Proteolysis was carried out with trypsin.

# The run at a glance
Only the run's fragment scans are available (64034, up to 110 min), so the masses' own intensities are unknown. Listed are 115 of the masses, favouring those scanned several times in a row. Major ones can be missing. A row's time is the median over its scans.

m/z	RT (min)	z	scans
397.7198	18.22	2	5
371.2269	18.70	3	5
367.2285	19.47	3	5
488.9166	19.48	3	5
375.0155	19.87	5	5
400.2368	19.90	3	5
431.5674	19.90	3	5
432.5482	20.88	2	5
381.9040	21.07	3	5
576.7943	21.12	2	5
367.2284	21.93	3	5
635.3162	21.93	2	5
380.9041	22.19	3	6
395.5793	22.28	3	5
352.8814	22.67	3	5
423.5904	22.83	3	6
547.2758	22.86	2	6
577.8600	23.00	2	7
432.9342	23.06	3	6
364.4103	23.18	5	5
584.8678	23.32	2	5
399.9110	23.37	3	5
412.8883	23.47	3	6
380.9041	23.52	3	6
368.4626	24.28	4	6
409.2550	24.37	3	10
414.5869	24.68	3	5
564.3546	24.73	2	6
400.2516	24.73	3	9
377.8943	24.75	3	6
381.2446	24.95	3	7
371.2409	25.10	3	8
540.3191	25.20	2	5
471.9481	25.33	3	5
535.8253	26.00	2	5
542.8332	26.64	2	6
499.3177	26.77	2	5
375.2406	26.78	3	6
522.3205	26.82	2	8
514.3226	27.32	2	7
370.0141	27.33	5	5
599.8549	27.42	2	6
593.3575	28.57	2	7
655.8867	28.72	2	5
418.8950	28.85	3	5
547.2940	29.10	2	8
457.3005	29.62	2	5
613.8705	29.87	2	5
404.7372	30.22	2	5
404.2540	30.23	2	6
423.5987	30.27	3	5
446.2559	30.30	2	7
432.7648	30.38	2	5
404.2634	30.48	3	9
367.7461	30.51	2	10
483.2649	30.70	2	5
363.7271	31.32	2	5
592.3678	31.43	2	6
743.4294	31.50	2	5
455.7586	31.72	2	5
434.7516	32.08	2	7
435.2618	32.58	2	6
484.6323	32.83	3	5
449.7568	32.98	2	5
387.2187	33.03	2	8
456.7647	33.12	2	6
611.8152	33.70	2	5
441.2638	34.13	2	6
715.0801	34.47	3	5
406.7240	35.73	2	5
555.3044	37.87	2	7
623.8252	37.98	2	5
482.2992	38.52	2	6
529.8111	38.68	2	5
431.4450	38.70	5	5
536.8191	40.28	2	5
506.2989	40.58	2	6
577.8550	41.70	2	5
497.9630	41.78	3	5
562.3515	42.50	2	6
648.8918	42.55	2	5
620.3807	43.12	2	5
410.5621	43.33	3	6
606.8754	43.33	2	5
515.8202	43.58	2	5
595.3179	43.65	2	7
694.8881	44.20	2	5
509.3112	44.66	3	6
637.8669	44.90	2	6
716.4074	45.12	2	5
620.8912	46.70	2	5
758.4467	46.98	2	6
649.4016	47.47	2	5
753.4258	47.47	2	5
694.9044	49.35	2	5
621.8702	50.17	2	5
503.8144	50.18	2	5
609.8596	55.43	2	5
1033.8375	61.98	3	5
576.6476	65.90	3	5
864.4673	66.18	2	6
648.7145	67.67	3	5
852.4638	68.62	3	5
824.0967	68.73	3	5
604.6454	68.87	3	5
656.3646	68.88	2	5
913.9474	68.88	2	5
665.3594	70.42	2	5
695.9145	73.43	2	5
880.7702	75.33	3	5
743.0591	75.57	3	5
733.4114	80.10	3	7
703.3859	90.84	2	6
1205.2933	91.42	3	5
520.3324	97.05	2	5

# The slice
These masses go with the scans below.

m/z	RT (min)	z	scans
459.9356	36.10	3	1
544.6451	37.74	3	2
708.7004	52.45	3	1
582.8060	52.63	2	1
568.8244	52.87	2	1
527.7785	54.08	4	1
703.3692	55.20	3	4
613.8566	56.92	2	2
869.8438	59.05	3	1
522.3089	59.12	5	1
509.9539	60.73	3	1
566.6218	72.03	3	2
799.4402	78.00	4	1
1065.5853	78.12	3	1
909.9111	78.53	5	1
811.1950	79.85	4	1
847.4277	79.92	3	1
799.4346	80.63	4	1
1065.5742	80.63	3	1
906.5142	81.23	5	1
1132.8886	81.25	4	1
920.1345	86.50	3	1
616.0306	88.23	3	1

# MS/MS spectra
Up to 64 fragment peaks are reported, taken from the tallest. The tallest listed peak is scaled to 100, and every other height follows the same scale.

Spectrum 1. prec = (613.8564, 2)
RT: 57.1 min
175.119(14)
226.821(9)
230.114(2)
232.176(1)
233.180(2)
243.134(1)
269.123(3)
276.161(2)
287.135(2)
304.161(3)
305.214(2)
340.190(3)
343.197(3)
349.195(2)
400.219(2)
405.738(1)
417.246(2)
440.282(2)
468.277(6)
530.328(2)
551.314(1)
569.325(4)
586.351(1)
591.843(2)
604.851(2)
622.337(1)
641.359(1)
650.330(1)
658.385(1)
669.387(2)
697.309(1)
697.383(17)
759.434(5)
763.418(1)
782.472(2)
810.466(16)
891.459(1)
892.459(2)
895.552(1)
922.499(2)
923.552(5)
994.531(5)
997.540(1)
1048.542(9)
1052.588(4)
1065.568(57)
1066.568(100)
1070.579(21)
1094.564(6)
Top candidate: [TMTpro]-YTQLIER
Posterior probability: 50%
Alternatives: [TMTpro]-YTQIIER (50%)
Matched peaks for the first candidate:
697.383: b(3)
810.466: b(4)
175.119: y(1)
468.277: b(1)
759.434: y(6)
923.552: b(5)
1052.588: b(6)
569.325: b(2)
343.197: internal TQL
304.161: y(2)
782.472: a(4)
530.328: y(4)
287.135: y(2)-NH3
305.214: cleaved tag
417.246: y(3)
440.282: a(1)
400.219: y(3)-NH3
669.387: a(3)
604.851: prec-H2O^2+
551.314: b(2)-H2O
658.385: y(5)
895.552: a(5)
641.359: y(5)-NH3

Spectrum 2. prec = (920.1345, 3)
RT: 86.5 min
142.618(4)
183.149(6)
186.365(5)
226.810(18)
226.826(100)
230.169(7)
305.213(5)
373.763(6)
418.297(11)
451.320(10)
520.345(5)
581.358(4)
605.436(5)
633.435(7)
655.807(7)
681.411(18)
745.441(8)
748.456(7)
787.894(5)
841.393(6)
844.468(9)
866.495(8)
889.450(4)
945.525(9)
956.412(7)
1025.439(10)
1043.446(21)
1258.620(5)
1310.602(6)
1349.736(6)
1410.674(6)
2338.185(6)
Top candidate: [TMTpro]-YEEDN[Deamidated]SPLGVIGSFTYTEK[TMTpro]
Posterior probability: 99%
Alternatives: none close
Matched peaks:
1043.446: b(6)
681.411: y(3)
1025.439: b(6)-H2O
451.320: y(1)
844.468: y(4)
945.525: y(5)
956.412: b(5)
1310.602: b(9)
1349.736: y(9)
841.393: b(4)
305.213: cleaved tag

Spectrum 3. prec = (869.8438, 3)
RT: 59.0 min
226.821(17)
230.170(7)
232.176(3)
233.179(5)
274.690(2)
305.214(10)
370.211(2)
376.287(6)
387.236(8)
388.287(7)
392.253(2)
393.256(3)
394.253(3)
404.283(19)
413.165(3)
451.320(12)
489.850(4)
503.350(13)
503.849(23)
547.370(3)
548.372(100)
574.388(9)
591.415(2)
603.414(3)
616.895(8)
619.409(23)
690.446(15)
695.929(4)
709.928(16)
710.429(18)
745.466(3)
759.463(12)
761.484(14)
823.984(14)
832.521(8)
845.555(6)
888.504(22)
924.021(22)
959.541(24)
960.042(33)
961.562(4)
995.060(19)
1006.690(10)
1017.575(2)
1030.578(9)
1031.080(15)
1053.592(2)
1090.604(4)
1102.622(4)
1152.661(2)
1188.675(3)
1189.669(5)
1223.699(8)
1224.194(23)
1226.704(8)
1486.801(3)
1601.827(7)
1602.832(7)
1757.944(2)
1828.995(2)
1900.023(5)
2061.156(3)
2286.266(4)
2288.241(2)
Top candidate: [TMTpro]-VVAK[TMTpro]PEGEVEEAAAAPK[TMTpro]
Posterior probability: 99%
Alternatives: none close
Matched peaks:
548.372: y(2)
960.042: b(13)^2+ M+1
959.541: b(13)^2+
619.409: y(3)
503.849: b(4)^2+
888.504: b(11)^2+
924.021: b(12)^2+
995.060: b(14)^2+
404.283: b(1)
710.429: b(8)^2+ M+1
709.928: b(8)^2+
1031.080: b(15)^2+ M+1
690.446: y(4)
823.984: b(10)^2+
761.484: y(5)
503.350: b(2)
451.320: y(1)
759.463: b(9)^2+
1006.690: b(4)
305.214: cleaved tag
1030.578: b(15)^2+
574.388: b(3)
832.521: y(6)
616.895: b(6)^2+
1602.832: y(13) M+1
1601.827: y(13)
376.287: a(1)
1189.669: y(9)
1090.604: y(8)
1102.622: y(16)^2+
961.562: y(7)
603.414: internal VAK[TMTpro]
413.165: internal PEGE
274.690: y(2)^2+
1017.575: y(14)^2+

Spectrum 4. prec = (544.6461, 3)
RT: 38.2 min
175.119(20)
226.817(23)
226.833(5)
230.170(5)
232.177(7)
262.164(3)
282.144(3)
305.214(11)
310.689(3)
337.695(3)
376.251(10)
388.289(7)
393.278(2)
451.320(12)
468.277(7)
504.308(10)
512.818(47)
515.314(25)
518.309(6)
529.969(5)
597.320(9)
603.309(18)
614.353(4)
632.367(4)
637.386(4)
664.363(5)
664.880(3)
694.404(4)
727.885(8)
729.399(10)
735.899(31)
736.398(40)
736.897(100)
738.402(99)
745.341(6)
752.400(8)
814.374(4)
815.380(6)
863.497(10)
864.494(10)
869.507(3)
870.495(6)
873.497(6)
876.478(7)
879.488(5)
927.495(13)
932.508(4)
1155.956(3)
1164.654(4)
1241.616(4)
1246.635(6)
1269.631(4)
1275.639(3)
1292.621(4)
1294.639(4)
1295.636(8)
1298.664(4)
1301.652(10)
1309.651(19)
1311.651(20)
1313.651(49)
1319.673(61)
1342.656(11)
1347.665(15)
Top candidate: [TMTpro]-YEK[TMTpro]PTTER
Posterior probability: 90%
Alternatives: none close
Matched peaks:
515.314: b(3)^2+
175.119: y(1)
603.309: y(5)
305.214: cleaved tag
597.320: b(2)
468.277: b(1)
518.309: y(6)^2+
1164.654: y(7)

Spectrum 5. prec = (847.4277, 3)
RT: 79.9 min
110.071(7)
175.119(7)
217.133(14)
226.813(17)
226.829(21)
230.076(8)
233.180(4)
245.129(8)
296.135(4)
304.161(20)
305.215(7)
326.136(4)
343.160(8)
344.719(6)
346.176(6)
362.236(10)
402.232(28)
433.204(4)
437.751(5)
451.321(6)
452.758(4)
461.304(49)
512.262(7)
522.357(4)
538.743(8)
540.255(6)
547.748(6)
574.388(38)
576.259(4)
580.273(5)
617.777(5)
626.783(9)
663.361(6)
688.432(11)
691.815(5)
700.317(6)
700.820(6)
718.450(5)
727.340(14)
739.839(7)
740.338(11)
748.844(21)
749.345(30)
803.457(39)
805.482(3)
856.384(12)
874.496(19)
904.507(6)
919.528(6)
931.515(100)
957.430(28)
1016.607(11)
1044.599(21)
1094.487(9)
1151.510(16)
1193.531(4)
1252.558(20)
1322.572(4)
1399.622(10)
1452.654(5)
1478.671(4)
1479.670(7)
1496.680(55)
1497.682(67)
Top candidate: [TMTpro]-GVINDAGIPFTGHTEFFEER
Posterior probability: 99%
Alternatives: none close
Matched peaks:
931.515: b(7)
1497.682: y(12) M+1
1496.680: y(12)
461.304: b(2)
803.457: b(5)
574.388: b(3)
749.345: y(12)^2+ M+1
957.430: y(7)
1044.599: b(8)
748.844: y(12)^2+
1252.558: y(10)
304.161: y(2)
874.496: b(6)
1151.510: y(9)
727.340: y(5)
217.133: internal PF-CO
856.384: y(6)
1016.607: a(8)
688.432: b(4)
740.338: y(12)-H2O^2+ M+1
1399.622: y(11)
362.236: b(1)
1094.487: y(8)
626.783: y(10)^2+
245.129: internal PF
230.076: internal ND
343.160: internal IND
538.743: y(8)-H2O^2+
305.215: cleaved tag
175.119: y(1)
110.071: imm H
739.839: y(12)-H2O^2+
547.748: y(8)^2+
346.176: internal PFT
700.820: y(11)^2+ M+1
540.255: internal PFTGH
700.317: y(11)^2+
617.777: y(10)-H2O^2+
580.273: y(4)
576.259: y(9)^2+
296.135: internal TGH
1478.671: y(12)-H2O
433.204: y(3)

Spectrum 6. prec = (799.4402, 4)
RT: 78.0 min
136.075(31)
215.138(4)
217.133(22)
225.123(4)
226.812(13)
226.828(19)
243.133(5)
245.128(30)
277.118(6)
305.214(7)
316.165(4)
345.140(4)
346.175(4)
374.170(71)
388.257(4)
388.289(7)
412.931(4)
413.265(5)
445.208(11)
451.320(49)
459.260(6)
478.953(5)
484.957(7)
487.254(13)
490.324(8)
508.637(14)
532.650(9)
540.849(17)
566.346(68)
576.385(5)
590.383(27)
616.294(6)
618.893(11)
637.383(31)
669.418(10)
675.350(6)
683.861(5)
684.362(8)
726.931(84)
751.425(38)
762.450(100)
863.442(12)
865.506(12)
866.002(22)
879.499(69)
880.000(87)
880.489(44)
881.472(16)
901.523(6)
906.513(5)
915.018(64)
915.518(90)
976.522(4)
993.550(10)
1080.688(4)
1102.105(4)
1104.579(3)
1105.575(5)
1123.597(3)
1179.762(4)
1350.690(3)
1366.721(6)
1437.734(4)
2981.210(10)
Top candidate: [TMTpro]-K[TMTpro]ELTVGTDAAYAPFEIENADK[TMTpro]
Posterior probability: 99%
Alternatives: none close
Matched peaks:
762.450: b(9)^2+
915.518: b(12)^2+ M+1
880.000: b(11)^2+ M+1
726.931: b(8)^2+
374.170: internal PFE
879.499: b(11)^2+
566.346: y(2)
915.018: b(12)^2+
451.320: y(1)
751.425: y(4)
637.383: y(3)
136.075: imm Y
245.128: internal PF
590.383: b(5)^2+
217.133: internal PF-CO
540.849: b(4)^2+
487.254: internal PFEI
863.442: y(5)-NH3
618.893: b(6)^2+
445.208: internal APFE
993.550: y(6)
669.418: b(7)^2+
490.324: b(3)^2+
684.362: y(9)^2+ M+1
305.214: cleaved tag
1366.721: y(9)
277.118: internal FE
675.350: y(9)-NH3^2+
616.294: internal PFEIE
243.133: internal EL
906.513: b(12)-NH3^2+
683.861: y(9)^2+
1105.575: y(7)-NH3
225.123: internal EL-H2O
316.165: internal APF
1080.688: b(4)
345.140: internal GTDA
1179.762: b(5)
976.522: y(6)-NH3
215.138: internal LT
1104.579: y(7)-H2O

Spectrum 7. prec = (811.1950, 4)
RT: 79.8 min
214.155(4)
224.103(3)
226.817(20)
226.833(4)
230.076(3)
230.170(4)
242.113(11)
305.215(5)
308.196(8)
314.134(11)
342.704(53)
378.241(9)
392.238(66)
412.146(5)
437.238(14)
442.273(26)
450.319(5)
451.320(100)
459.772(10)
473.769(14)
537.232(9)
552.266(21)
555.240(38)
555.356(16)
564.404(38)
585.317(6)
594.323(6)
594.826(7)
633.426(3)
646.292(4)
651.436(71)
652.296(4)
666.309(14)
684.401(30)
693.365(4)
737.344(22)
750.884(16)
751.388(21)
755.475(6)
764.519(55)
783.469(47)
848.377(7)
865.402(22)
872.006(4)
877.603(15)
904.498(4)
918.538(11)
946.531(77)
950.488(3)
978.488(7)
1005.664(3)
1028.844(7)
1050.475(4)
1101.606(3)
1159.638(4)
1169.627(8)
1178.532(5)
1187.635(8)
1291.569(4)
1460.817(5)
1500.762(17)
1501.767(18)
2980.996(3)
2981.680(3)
Top candidate: [TMTpro]-HIEVYPGSPTDPPLEDNAQILSIK[TMTpro]
Posterior probability: 99%
Alternatives: none close
Matched peaks:
451.320: y(1)
946.531: b(5)
651.436: y(3)
392.238: b(4)^2+
764.519: y(4)
342.704: b(3)^2+
783.469: b(4)
564.404: y(2)
555.240: internal PGSPTD
684.401: b(3)
442.273: b(1)
751.388: b(11)^2+ M+1
552.266: internal PPLED
1501.767: b(11) M+1
1500.762: b(11)
750.884: b(11)^2+
555.356: b(2)
877.603: y(5)
437.238: internal PPLE
473.769: b(5)^2+
666.309: internal PPLEDN
314.134: internal PTD
918.538: a(5)
242.113: internal PGS
308.196: internal PPL
1187.635: b(8)
1169.627: b(8)-H2O
594.826: b(8)^2+ M+1
755.475: a(4)
585.317: b(8)-H2O^2+
594.323: b(8)^2+
305.215: cleaved tag
1159.638: a(8)
230.076: internal DN
1005.664: y(6)
224.103: internal PGS-H2O
633.426: y(3)-H2O

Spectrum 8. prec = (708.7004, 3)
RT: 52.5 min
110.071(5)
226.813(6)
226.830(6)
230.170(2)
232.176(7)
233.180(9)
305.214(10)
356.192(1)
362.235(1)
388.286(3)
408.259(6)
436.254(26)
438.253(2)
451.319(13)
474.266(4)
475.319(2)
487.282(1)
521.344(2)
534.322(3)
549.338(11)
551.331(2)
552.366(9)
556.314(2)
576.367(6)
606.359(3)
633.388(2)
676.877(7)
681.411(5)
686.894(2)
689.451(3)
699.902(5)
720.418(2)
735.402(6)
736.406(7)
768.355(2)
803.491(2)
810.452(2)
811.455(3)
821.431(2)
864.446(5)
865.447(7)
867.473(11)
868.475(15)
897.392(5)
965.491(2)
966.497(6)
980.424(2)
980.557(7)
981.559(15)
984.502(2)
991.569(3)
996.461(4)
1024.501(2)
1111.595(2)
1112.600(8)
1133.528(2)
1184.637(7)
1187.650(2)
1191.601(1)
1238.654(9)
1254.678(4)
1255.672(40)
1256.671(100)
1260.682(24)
Top candidate: unassigned

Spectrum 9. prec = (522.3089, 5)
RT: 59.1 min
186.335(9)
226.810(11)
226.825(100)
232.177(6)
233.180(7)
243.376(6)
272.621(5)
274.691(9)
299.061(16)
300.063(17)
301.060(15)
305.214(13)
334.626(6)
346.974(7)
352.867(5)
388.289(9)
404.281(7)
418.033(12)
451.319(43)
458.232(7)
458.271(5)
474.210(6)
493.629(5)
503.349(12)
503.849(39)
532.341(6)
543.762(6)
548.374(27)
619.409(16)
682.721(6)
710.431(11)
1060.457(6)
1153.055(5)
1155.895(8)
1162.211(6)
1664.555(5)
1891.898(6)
The same neutral mass as scan 3, in a different charge state and at about the same time. Shared peaks include that scan's b(1), b(2), b(4)^2+, y(1), y(2), y(2)^2+ and y(3).
Top candidate: [TMTpro]-VVAK[TMTpro]PEGEVEEAAAAPK[TMTpro]
Posterior probability: 90%
Alternatives: none close
Matched peaks:
451.319: y(1)
503.849: b(4)^2+
548.374: y(2)
619.409: y(3)
305.214: cleaved tag
503.349: b(2)
274.691: y(2)^2+
404.281: b(1)

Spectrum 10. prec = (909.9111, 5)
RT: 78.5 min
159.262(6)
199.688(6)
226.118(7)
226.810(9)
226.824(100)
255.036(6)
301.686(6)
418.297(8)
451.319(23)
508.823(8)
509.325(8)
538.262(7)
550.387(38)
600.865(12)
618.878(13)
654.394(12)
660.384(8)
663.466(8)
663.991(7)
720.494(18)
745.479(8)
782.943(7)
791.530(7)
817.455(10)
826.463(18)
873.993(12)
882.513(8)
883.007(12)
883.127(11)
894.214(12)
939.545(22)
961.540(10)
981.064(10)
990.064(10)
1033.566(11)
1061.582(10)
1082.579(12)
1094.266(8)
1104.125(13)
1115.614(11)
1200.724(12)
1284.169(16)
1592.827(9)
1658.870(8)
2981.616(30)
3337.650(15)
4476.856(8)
Top candidate: [TMTpro]-VGDK[TMTpro]VEAEQSLITVEGDK[TMTpro]ASM[Oxidation]EVPSPQAGIVK[TMTpro] with an M+1 precursor
Posterior probability: 99%
Alternatives: none close
Matched peaks:
550.387: y(2)
451.319: y(1)
939.545: b(12)^2+
720.494: y(4)
826.463: b(10)^2+
618.878: b(6)^2+
1104.125: b(15)^2+
1082.579: b(22)^3+
883.007: b(11)^2+
600.865: y(9)^2+
654.394: b(7)^2+
873.993: b(11)-H2O^2+
1200.724: y(9)
1115.614: b(23)^3+
981.064: b(13)-H2O^2+
961.540: b(19)^3+
990.064: b(13)^2+
817.455: b(10)-H2O^2+
663.466: y(3)
509.325: y(7)^2+ M+1
508.823: y(7)^2+
782.943: b(9)^2+
226.118: internal PQ
538.262: internal PSPQAG
791.530: y(5)

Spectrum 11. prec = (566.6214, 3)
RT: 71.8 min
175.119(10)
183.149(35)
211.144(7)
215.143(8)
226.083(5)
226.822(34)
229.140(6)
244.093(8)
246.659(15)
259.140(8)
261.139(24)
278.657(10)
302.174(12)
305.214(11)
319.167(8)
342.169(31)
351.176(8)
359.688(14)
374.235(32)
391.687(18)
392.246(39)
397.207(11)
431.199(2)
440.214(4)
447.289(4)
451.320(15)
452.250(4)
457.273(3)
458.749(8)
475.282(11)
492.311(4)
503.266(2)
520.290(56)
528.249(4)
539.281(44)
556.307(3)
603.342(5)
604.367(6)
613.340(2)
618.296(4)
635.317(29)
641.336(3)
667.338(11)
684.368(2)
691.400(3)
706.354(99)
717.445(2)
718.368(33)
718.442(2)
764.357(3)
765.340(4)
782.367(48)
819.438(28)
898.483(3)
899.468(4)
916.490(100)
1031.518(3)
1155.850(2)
Top candidate: [TMTpro]-SM[Oxidation]QDPIADMLTR
Posterior probability: 99%
Alternatives: none close
Matched peaks:
916.490: y(8)
706.354: y(6)
520.290: y(4)
782.367: b(4)
539.281: b(2)
392.246: b(1)
183.149: internal PI-CO
718.368: b(4)-CH4SO
635.317: y(5)
819.438: y(7)
305.214: cleaved tag
397.207: internal DPIA
667.338: b(3)
475.282: b(2)-CH4SO
175.119: y(1)
458.749: y(8)^2+
244.093: internal QD
259.140: y(2)-NH3
211.144: internal PI
603.342: b(3)-CH4SO
528.249: internal PIADM
765.340: b(4)-NH3
899.468: y(8)-NH3
618.296: y(5)-NH3
898.483: y(8)-H2O
764.357: b(4)-H2O
641.336: internal PIADML
1031.518: y(9)
503.266: y(4)-NH3

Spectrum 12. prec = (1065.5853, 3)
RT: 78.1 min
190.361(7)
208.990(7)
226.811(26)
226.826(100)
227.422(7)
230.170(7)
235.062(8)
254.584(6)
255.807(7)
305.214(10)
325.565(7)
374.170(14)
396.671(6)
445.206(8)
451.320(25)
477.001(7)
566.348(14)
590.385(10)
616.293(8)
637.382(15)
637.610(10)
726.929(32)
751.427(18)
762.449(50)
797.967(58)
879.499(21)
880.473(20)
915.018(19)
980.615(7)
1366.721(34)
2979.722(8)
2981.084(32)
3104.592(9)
The same neutral mass as scan 6, in a different charge state and at about the same time. Shared peaks include that scan's b(9)^2+, b(11)^2+, b(12)^2+, y(1), y(2), y(3), y(4) and y(9).
Top candidate: [TMTpro]-K[TMTpro]ELTVGTDAAYAPFEIENADK[TMTpro]
Posterior probability: 99%
Alternatives: none close
Matched peaks:
797.967: b(10)^2+
762.449: b(9)^2+
1366.721: y(9)
726.929: b(8)^2+
451.320: y(1)
879.499: b(11)^2+
880.473: y(5)
915.018: b(12)^2+
751.427: y(4)
637.382: y(3)
566.348: y(2)
374.170: internal PFE
305.214: cleaved tag
590.385: b(5)^2+
445.206: internal APFE

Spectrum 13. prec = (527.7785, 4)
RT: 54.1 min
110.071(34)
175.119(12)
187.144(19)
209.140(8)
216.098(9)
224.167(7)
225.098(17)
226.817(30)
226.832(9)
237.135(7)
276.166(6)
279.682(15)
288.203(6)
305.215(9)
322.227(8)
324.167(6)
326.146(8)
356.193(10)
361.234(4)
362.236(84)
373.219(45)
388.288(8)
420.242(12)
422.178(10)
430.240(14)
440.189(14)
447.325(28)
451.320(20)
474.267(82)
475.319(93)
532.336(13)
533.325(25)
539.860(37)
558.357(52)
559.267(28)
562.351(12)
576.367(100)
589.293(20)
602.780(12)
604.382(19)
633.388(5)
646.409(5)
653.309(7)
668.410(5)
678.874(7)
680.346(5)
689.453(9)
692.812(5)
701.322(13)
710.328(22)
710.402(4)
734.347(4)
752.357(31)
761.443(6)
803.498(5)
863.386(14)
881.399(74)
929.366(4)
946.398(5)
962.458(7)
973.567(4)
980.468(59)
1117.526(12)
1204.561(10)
Top candidate: [TMTpro]-GITINTSHVEYDTPTR
Posterior probability: 99%
Alternatives: none close
Matched peaks:
576.367: b(3)
475.319: b(2)
362.236: b(1)
474.267: y(4)
881.399: y(7)
980.468: y(8)
558.357: b(3)-H2O
373.219: y(3)
110.071: imm H
752.357: y(6)
559.267: y(9)^2+
447.325: a(2)
710.328: y(12)^2+
589.293: y(5)
225.098: internal SH
440.189: internal NTSH
863.386: y(7)-H2O
701.322: y(12)-H2O^2+
1117.526: y(9)
175.119: y(1)
602.780: y(10)^2+
1204.561: y(10)
356.193: y(3)-NH3
689.453: b(4)
305.215: cleaved tag
216.098: internal NT
209.140: internal HV-CO
326.146: internal TSH
237.135: internal HV
653.309: y(11)^2+
962.458: y(8)-H2O
678.874: b(10)^2+
324.167: internal SHV
276.166: y(2)
803.498: b(5)
734.347: y(6)-H2O
973.567: b(7)-H2O

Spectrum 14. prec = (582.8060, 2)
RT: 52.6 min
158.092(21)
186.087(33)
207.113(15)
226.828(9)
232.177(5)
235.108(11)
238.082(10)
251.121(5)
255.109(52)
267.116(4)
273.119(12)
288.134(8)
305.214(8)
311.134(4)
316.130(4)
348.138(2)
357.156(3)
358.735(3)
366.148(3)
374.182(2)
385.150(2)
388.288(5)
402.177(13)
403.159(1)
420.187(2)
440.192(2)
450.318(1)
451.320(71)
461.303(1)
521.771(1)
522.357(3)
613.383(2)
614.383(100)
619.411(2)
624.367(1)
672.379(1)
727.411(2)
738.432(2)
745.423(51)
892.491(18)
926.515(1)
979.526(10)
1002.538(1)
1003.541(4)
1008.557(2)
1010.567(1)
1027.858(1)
Top candidate: NASFMYK[TMTpro]
Posterior probability: 98%
Alternatives: none close
Matched peaks:
614.383: y(2)
451.320: y(1)
255.109: b(3)-H2O
745.423: y(3)
186.087: b(2)
158.092: a(2)
892.491: y(4)
207.113: internal SF-CO
402.177: b(4)-H2O
273.119: b(3)
235.108: internal SF
979.526: y(5)
305.214: cleaved tag
366.148: internal SFM
348.138: internal SFM-H2O
420.187: b(4)
727.411: y(3)-H2O
403.159: b(4)-NH3

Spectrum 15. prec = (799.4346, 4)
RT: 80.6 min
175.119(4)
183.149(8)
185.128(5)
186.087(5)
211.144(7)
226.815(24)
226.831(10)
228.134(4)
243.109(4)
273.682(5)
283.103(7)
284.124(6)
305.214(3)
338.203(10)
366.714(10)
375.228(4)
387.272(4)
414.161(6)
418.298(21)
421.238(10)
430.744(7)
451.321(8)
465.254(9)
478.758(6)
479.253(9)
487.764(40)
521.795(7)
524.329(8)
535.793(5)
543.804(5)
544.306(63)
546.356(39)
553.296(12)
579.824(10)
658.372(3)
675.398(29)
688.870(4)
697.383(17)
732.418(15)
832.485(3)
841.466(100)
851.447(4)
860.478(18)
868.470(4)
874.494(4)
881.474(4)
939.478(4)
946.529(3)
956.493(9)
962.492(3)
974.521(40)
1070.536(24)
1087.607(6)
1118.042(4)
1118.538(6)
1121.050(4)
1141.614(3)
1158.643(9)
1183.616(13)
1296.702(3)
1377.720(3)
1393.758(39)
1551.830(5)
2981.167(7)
Top candidate: [TMTpro]-LQEGQNIALVSDAGTPLINDPGYHLVR
Posterior probability: 99%
Alternatives: none close
Matched peaks:
841.466: y(7)
974.521: b(6)
546.356: b(2)
1393.758: y(12)
675.398: b(3)
1070.536: y(9)
418.298: b(1)
860.478: b(5)
697.383: y(12)^2+
732.418: b(4)
1183.616: y(10)
553.296: internal PLIND
421.238: y(7)^2+
956.493: y(8)
465.254: y(12)^3+
1158.643: b(8)
524.329: y(4)
183.149: internal PL-CO
211.144: internal PL
1087.607: b(7)
186.087: internal GQ
185.128: internal IA
1551.830: y(14)
688.870: y(12)-NH3^2+
175.119: y(1)
228.134: internal NI
387.272: y(3)
243.109: internal QN
305.214: cleaved tag
1141.614: b(8)-NH3
1296.702: y(11)
658.372: b(3)-NH3
832.485: a(5)
946.529: a(6)
962.492: y(18)^2+

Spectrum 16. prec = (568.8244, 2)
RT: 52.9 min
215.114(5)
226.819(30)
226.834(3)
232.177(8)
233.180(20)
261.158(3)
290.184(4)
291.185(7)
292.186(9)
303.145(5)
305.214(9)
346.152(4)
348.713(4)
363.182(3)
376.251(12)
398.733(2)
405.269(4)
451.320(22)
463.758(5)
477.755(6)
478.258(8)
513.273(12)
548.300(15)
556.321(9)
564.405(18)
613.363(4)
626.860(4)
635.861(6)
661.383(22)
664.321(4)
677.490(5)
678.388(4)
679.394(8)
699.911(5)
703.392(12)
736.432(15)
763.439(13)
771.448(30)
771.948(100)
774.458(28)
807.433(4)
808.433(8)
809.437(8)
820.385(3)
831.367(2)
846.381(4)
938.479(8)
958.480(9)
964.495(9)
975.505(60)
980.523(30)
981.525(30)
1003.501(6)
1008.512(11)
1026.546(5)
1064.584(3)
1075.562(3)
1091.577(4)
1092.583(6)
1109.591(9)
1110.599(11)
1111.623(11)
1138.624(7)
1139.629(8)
Top candidate: [TMTpro]-ENIIMGR
Posterior probability: 90%
Alternatives: none close
Matched peaks:
661.383: b(3)
548.300: b(2)
703.392: y(6)
305.214: cleaved tag
215.114: y(2)-NH3
346.152: y(3)-NH3
363.182: y(3)

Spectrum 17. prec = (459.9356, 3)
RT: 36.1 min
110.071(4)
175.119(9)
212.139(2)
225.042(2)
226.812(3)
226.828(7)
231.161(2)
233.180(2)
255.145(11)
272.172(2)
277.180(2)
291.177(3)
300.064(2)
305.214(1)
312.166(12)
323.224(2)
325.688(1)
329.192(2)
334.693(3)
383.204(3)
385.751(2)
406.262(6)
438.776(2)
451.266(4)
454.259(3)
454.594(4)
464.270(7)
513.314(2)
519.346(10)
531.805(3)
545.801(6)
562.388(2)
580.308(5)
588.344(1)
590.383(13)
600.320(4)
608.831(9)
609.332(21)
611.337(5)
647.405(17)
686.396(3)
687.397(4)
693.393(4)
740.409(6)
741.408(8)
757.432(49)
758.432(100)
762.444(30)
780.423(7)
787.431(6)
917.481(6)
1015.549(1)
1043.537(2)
Top candidate: [TMTpro]-RHSIEYLR
Posterior probability: 90%
Alternatives: none close
Matched peaks:
175.119: y(1)
780.423: y(6)
464.270: b(5)^2+
917.481: y(7)
545.801: b(6)^2+
580.308: y(4)
110.071: imm H
454.594: prec-NH3^3+ M+1
693.393: y(5)
451.266: y(3)
454.259: prec-NH3^3+
291.177: b(2)-NH3^2+
334.693: b(3)-NH3^2+
231.161: b(1)^2+
305.214: cleaved tag

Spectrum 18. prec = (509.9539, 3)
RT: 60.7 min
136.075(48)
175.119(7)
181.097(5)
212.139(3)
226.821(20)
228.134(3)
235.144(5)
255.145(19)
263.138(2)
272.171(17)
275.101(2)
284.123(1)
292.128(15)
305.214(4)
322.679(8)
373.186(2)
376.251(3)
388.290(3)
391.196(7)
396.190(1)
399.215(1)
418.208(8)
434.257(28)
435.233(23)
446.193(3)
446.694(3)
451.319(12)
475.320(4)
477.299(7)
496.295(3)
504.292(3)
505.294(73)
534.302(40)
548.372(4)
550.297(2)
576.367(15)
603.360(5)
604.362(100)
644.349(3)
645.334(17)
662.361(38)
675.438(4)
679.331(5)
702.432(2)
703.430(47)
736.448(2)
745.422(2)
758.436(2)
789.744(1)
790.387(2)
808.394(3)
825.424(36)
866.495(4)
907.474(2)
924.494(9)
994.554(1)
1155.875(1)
Top candidate: [TMTpro]-EAVVYQVYPR
Posterior probability: 99%
Alternatives: none close
Matched peaks:
604.362: b(3)
505.294: b(2)
136.075: imm Y
703.430: b(4)
534.302: y(4)
662.361: y(5)
825.424: y(6)
434.257: b(1)
435.233: y(3)
255.145: y(2)-NH3
645.334: y(5)-NH3
272.171: y(2)
292.128: internal YQ
576.367: a(3)
924.494: y(7)
418.208: y(3)-NH3
175.119: y(1)
477.299: a(2)
391.196: internal VYQ
235.144: internal VY-CO
305.214: cleaved tag
675.438: a(4)
866.495: b(5)
808.394: y(6)-NH3
228.134: internal QV
263.138: internal VY
907.474: y(7)-NH3
994.554: b(6)

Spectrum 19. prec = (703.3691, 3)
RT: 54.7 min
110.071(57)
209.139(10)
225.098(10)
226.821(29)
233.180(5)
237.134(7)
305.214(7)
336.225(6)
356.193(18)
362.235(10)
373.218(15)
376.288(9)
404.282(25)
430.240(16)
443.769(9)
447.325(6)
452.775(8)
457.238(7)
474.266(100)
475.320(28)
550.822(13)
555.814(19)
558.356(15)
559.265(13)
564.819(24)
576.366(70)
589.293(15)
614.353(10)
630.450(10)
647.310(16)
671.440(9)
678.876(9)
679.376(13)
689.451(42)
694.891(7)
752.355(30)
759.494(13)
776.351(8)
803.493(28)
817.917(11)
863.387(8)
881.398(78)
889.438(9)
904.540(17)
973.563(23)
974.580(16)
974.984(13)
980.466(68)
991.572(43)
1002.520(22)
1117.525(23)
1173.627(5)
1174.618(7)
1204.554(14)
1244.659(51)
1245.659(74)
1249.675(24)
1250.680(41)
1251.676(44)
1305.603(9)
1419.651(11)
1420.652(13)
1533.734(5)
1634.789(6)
Same neutral mass as scan 13, in a different charge state. Shared peaks include that scan's y(4), y(5), y(6), y(7), y(8), y(9), y(9)^2+ and y(10).
Top candidate: [TMTpro]-GITINTSHVEYDTPTR
Posterior probability: 99%
Alternatives: none close
Matched peaks:
474.266: y(4)
881.398: y(7)
576.366: b(3)
980.466: y(8)
110.071: imm H
991.572: b(7)
689.451: b(4)
752.355: y(6)
803.493: b(5)
475.320: b(2)
564.819: b(8)^2+
973.563: b(7)-H2O
1117.525: y(9)
555.814: b(8)-H2O^2+
356.193: y(3)-NH3
904.540: b(6)
589.293: y(5)
373.218: y(3)
558.356: b(3)-H2O
1204.554: y(10)
559.265: y(9)^2+
679.376: b(10)^2+ M+1
1420.652: y(12) M+1
1419.651: y(12)
817.917: b(12)^2+
614.353: b(9)^2+
225.098: internal SH
362.235: b(1)
209.139: internal HV-CO
678.876: b(10)^2+
1305.603: y(11)
671.440: b(4)-H2O
863.387: y(7)-H2O
237.134: internal HV
457.238: y(4)-NH3
305.214: cleaved tag
447.325: a(2)
Apparently also in the isolation window: [TMTpro]-VLIEASGQER (2+, m/z 703.40): b(3) 630.450, y(6) 647.310, b(4) 759.494, y(7) 776.351, y(8) 889.438, b(7) 974.580, y(9) 1002.520

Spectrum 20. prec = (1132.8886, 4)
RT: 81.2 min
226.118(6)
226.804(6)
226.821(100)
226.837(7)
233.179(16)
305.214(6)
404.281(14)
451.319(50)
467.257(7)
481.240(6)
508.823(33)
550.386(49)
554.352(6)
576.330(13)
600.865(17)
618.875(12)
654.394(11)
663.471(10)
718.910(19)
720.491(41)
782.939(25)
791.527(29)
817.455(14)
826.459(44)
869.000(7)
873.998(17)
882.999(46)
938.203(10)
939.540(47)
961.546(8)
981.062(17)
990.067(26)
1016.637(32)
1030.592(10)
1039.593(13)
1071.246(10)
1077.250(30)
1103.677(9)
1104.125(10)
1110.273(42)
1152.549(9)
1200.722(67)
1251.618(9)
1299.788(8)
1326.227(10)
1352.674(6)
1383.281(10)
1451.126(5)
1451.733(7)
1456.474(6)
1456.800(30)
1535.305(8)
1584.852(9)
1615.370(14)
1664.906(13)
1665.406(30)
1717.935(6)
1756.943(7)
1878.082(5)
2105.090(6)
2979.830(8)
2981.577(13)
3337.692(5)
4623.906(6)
Top candidate: [TMTpro]-VGDK[TMTpro]VEAEQSLITVEGDK[TMTpro]ASMEVPSPQAGIVK[TMTpro]
Posterior probability: 99%
Alternatives: none close
Matched peaks:
1200.722: y(9)
451.319: y(1)
550.386: y(2)
939.540: b(12)^2+
882.999: b(11)^2+
826.459: b(10)^2+
1110.273: b(23)^3+
720.491: y(4)
508.823: y(7)^2+
1016.637: y(7)
1077.250: b(22)^3+
1665.406: b(23)^2+ M+1
791.527: y(5)
990.067: b(13)^2+
782.939: b(9)^2+
718.910: b(8)^2+
873.998: b(11)-H2O^2+
600.865: y(9)^2+
981.062: b(13)-H2O^2+
404.281: b(1)
817.455: b(10)-H2O^2+
1615.370: b(22)^2+
1039.593: b(14)^2+
1664.906: b(23)^2+
576.330: b(3)
618.875: b(6)^2+
654.394: b(7)^2+
1030.592: b(14)-H2O^2+
1104.125: b(15)^2+
1326.227: y(20)^2+
663.471: y(3)
1103.677: y(8)
961.546: b(19)^3+
1299.788: y(10)
1756.943: b(25)^2+
467.257: internal PQAGI
1717.935: y(14)
226.118: internal PQ
305.214: cleaved tag
481.240: internal PSPQA
554.352: b(5)^2+
1878.082: b(12)

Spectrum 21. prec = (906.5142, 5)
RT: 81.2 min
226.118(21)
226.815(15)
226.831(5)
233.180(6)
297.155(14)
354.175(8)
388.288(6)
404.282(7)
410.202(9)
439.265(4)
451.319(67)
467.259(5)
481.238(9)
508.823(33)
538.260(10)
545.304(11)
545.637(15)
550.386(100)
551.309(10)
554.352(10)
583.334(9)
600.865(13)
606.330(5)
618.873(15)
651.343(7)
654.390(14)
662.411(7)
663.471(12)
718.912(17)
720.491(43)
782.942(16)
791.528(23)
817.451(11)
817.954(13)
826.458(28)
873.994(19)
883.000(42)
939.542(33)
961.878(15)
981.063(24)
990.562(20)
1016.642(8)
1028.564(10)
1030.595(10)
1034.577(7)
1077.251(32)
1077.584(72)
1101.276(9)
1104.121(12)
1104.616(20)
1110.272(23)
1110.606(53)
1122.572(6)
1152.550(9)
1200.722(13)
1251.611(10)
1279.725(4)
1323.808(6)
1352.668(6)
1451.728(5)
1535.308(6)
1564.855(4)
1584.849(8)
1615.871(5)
Same neutral mass as scan 20, in a different charge state and at about the same time. Recurring here: scan 20's y(2), y(3), y(4), y(5), y(7), y(7)^2+, y(9) and y(9)^2+.
Top candidate: [TMTpro]-VGDK[TMTpro]VEAEQSLITVEGDK[TMTpro]ASMEVPSPQAGIVK[TMTpro]
Posterior probability: 99%
Alternatives: none close
Matched peaks:
550.386: y(2)
1077.584: b(22)^3+ M+1
451.319: y(1)
1110.606: b(23)^3+ M+1
720.491: y(4)
883.000: b(11)^2+
939.542: b(12)^2+
508.823: y(7)^2+
1077.251: b(22)^3+
826.458: b(10)^2+
981.063: b(13)-H2O^2+
1110.272: b(23)^3+
791.528: y(5)
226.118: internal PQ
990.562: b(20)^3+
1104.616: b(15)^2+ M+1
873.994: b(11)-H2O^2+
718.912: b(8)^2+
782.942: b(9)^2+
618.873: b(6)^2+
654.390: b(7)^2+
297.155: internal PQA
600.865: y(9)^2+
817.954: b(10)-H2O^2+ M+1
1200.722: y(9)
663.471: y(3)
1104.121: b(15)^2+
817.451: b(10)-H2O^2+
538.260: internal PSPQAG
554.352: b(5)^2+
1030.595: b(14)-H2O^2+
481.238: internal PSPQA
410.202: internal PSPQ
354.175: internal PQAG
1016.642: y(7)
404.282: b(1)
467.259: internal PQAGI

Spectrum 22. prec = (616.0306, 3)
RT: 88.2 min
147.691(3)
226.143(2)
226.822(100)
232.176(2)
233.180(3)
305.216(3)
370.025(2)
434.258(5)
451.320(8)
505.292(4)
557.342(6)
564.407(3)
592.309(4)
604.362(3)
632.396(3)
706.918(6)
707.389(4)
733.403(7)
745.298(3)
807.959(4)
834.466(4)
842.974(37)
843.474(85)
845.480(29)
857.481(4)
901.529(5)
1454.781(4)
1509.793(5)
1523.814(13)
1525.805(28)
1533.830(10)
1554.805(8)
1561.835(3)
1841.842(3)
Top candidate: [TMTpro]-EAVEIVSEVLK[TMTpro], carrying a sodium ion in place of a proton (+21.982 Da) at an undetermined site
Posterior probability: 40%
Alternatives: other (60%)
Matched peaks:
451.320: y(1)
733.403: b(4)
706.918: y(10)^2+
557.342: y(7)^2+
901.529: y(5)
434.258: b(1)
505.292: b(2)
305.216: cleaved tag
564.407: y(2)
604.362: b(3)

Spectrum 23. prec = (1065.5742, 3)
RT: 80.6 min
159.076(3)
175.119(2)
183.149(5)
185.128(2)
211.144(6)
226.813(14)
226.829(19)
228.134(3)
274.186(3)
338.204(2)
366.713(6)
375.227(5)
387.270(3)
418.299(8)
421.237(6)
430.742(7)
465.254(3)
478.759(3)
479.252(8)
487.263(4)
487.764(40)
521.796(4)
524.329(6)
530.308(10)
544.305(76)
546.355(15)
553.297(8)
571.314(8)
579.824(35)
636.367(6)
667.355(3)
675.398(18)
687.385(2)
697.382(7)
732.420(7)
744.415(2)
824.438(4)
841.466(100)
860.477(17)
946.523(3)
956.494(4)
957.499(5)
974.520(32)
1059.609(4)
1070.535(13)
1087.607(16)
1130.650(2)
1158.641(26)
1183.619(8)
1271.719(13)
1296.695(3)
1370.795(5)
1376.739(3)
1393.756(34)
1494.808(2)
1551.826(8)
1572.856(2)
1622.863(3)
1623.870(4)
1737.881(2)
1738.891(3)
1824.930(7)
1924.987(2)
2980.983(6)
Same neutral mass as scan 15, at another charge and at about the same time. Shared peaks include that scan's y(7)^2+, y(8), y(9), y(10), y(11), y(12), y(12)^2+ and y(14).
Top candidate: [TMTpro]-LQEGQNIALVSDAGTPLINDPGYHLVR
Posterior probability: 99%
Alternatives: none close
Matched peaks:
841.466: y(7)
1393.756: y(12)
974.520: b(6)
1158.641: b(8)
675.398: b(3)
860.477: b(5)
1087.607: b(7)
546.355: b(2)
1070.535: y(9)
1271.719: b(9)
1551.826: y(14)
418.299: b(1)
553.297: internal PLIND
1183.619: y(10)
697.382: y(12)^2+
732.420: b(4)
1824.930: y(17)
524.329: y(4)
421.237: y(7)^2+
211.144: internal PL
957.499: b(6)-NH3
1370.795: b(10)
183.149: internal PL-CO
824.438: y(7)-NH3
956.494: y(8)
1059.609: a(7)
1623.870: y(15) M+1
228.134: internal NI
1738.891: y(16) M+1
667.355: internal PGYHLV
1622.863: y(15)
159.076: internal GT
387.270: y(3)
1376.739: y(12)-NH3
1296.695: y(11)
946.523: a(6)
274.186: y(2)
1130.650: a(8)
1494.808: y(13)
175.119: y(1)
185.128: internal IA
744.415: y(6)
1572.856: b(12)
1737.881: y(16)

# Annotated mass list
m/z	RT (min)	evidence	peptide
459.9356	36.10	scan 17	[TMTpro]-RHSIEYLR
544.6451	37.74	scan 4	[TMTpro]-YEK[TMTpro]PTTER
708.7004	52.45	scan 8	no label
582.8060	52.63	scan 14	NASFMYK[TMTpro]
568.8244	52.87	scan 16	[TMTpro]-ENIIMGR
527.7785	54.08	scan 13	[TMTpro]-GITINTSHVEYDTPTR
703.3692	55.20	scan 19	[TMTpro]-GITINTSHVEYDTPTR
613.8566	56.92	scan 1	[TMTpro]-YTQLIER (I or L uncertain)
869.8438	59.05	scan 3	[TMTpro]-VVAK[TMTpro]PEGEVEEAAAAPK[TMTpro]
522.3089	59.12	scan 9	[TMTpro]-VVAK[TMTpro]PEGEVEEAAAAPK[TMTpro]
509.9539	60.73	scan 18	[TMTpro]-EAVVYQVYPR
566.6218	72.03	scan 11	[TMTpro]-SM[Oxidation]QDPIADMLTR
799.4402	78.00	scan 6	[TMTpro]-K[TMTpro]ELTVGTDAAYAPFEIENADK[TMTpro]
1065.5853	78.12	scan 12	[TMTpro]-K[TMTpro]ELTVGTDAAYAPFEIENADK[TMTpro]
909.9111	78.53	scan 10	[TMTpro]-VGDK[TMTpro]VEAEQSLITVEGDK[TMTpro]ASM[Oxidation]EVPSPQAGIVK[TMTpro] with an M+1 precursor
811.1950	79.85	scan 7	[TMTpro]-HIEVYPGSPTDPPLEDNAQILSIK[TMTpro]
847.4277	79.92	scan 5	[TMTpro]-GVINDAGIPFTGHTEFFEER
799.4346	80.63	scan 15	[TMTpro]-LQEGQNIALVSDAGTPLINDPGYHLVR
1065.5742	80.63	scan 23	[TMTpro]-LQEGQNIALVSDAGTPLINDPGYHLVR
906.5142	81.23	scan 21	[TMTpro]-VGDK[TMTpro]VEAEQSLITVEGDK[TMTpro]ASMEVPSPQAGIVK[TMTpro]
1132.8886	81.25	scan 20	[TMTpro]-VGDK[TMTpro]VEAEQSLITVEGDK[TMTpro]ASMEVPSPQAGIVK[TMTpro]
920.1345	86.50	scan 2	[TMTpro]-YEEDN[Deamidated]SPLGVIGSFTYTEK[TMTpro]
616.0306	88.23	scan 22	[TMTpro]-EAVEIVSEVLK[TMTpro] plus a sodium ion in place of a proton (+21.982 Da), site not determined (only a guess)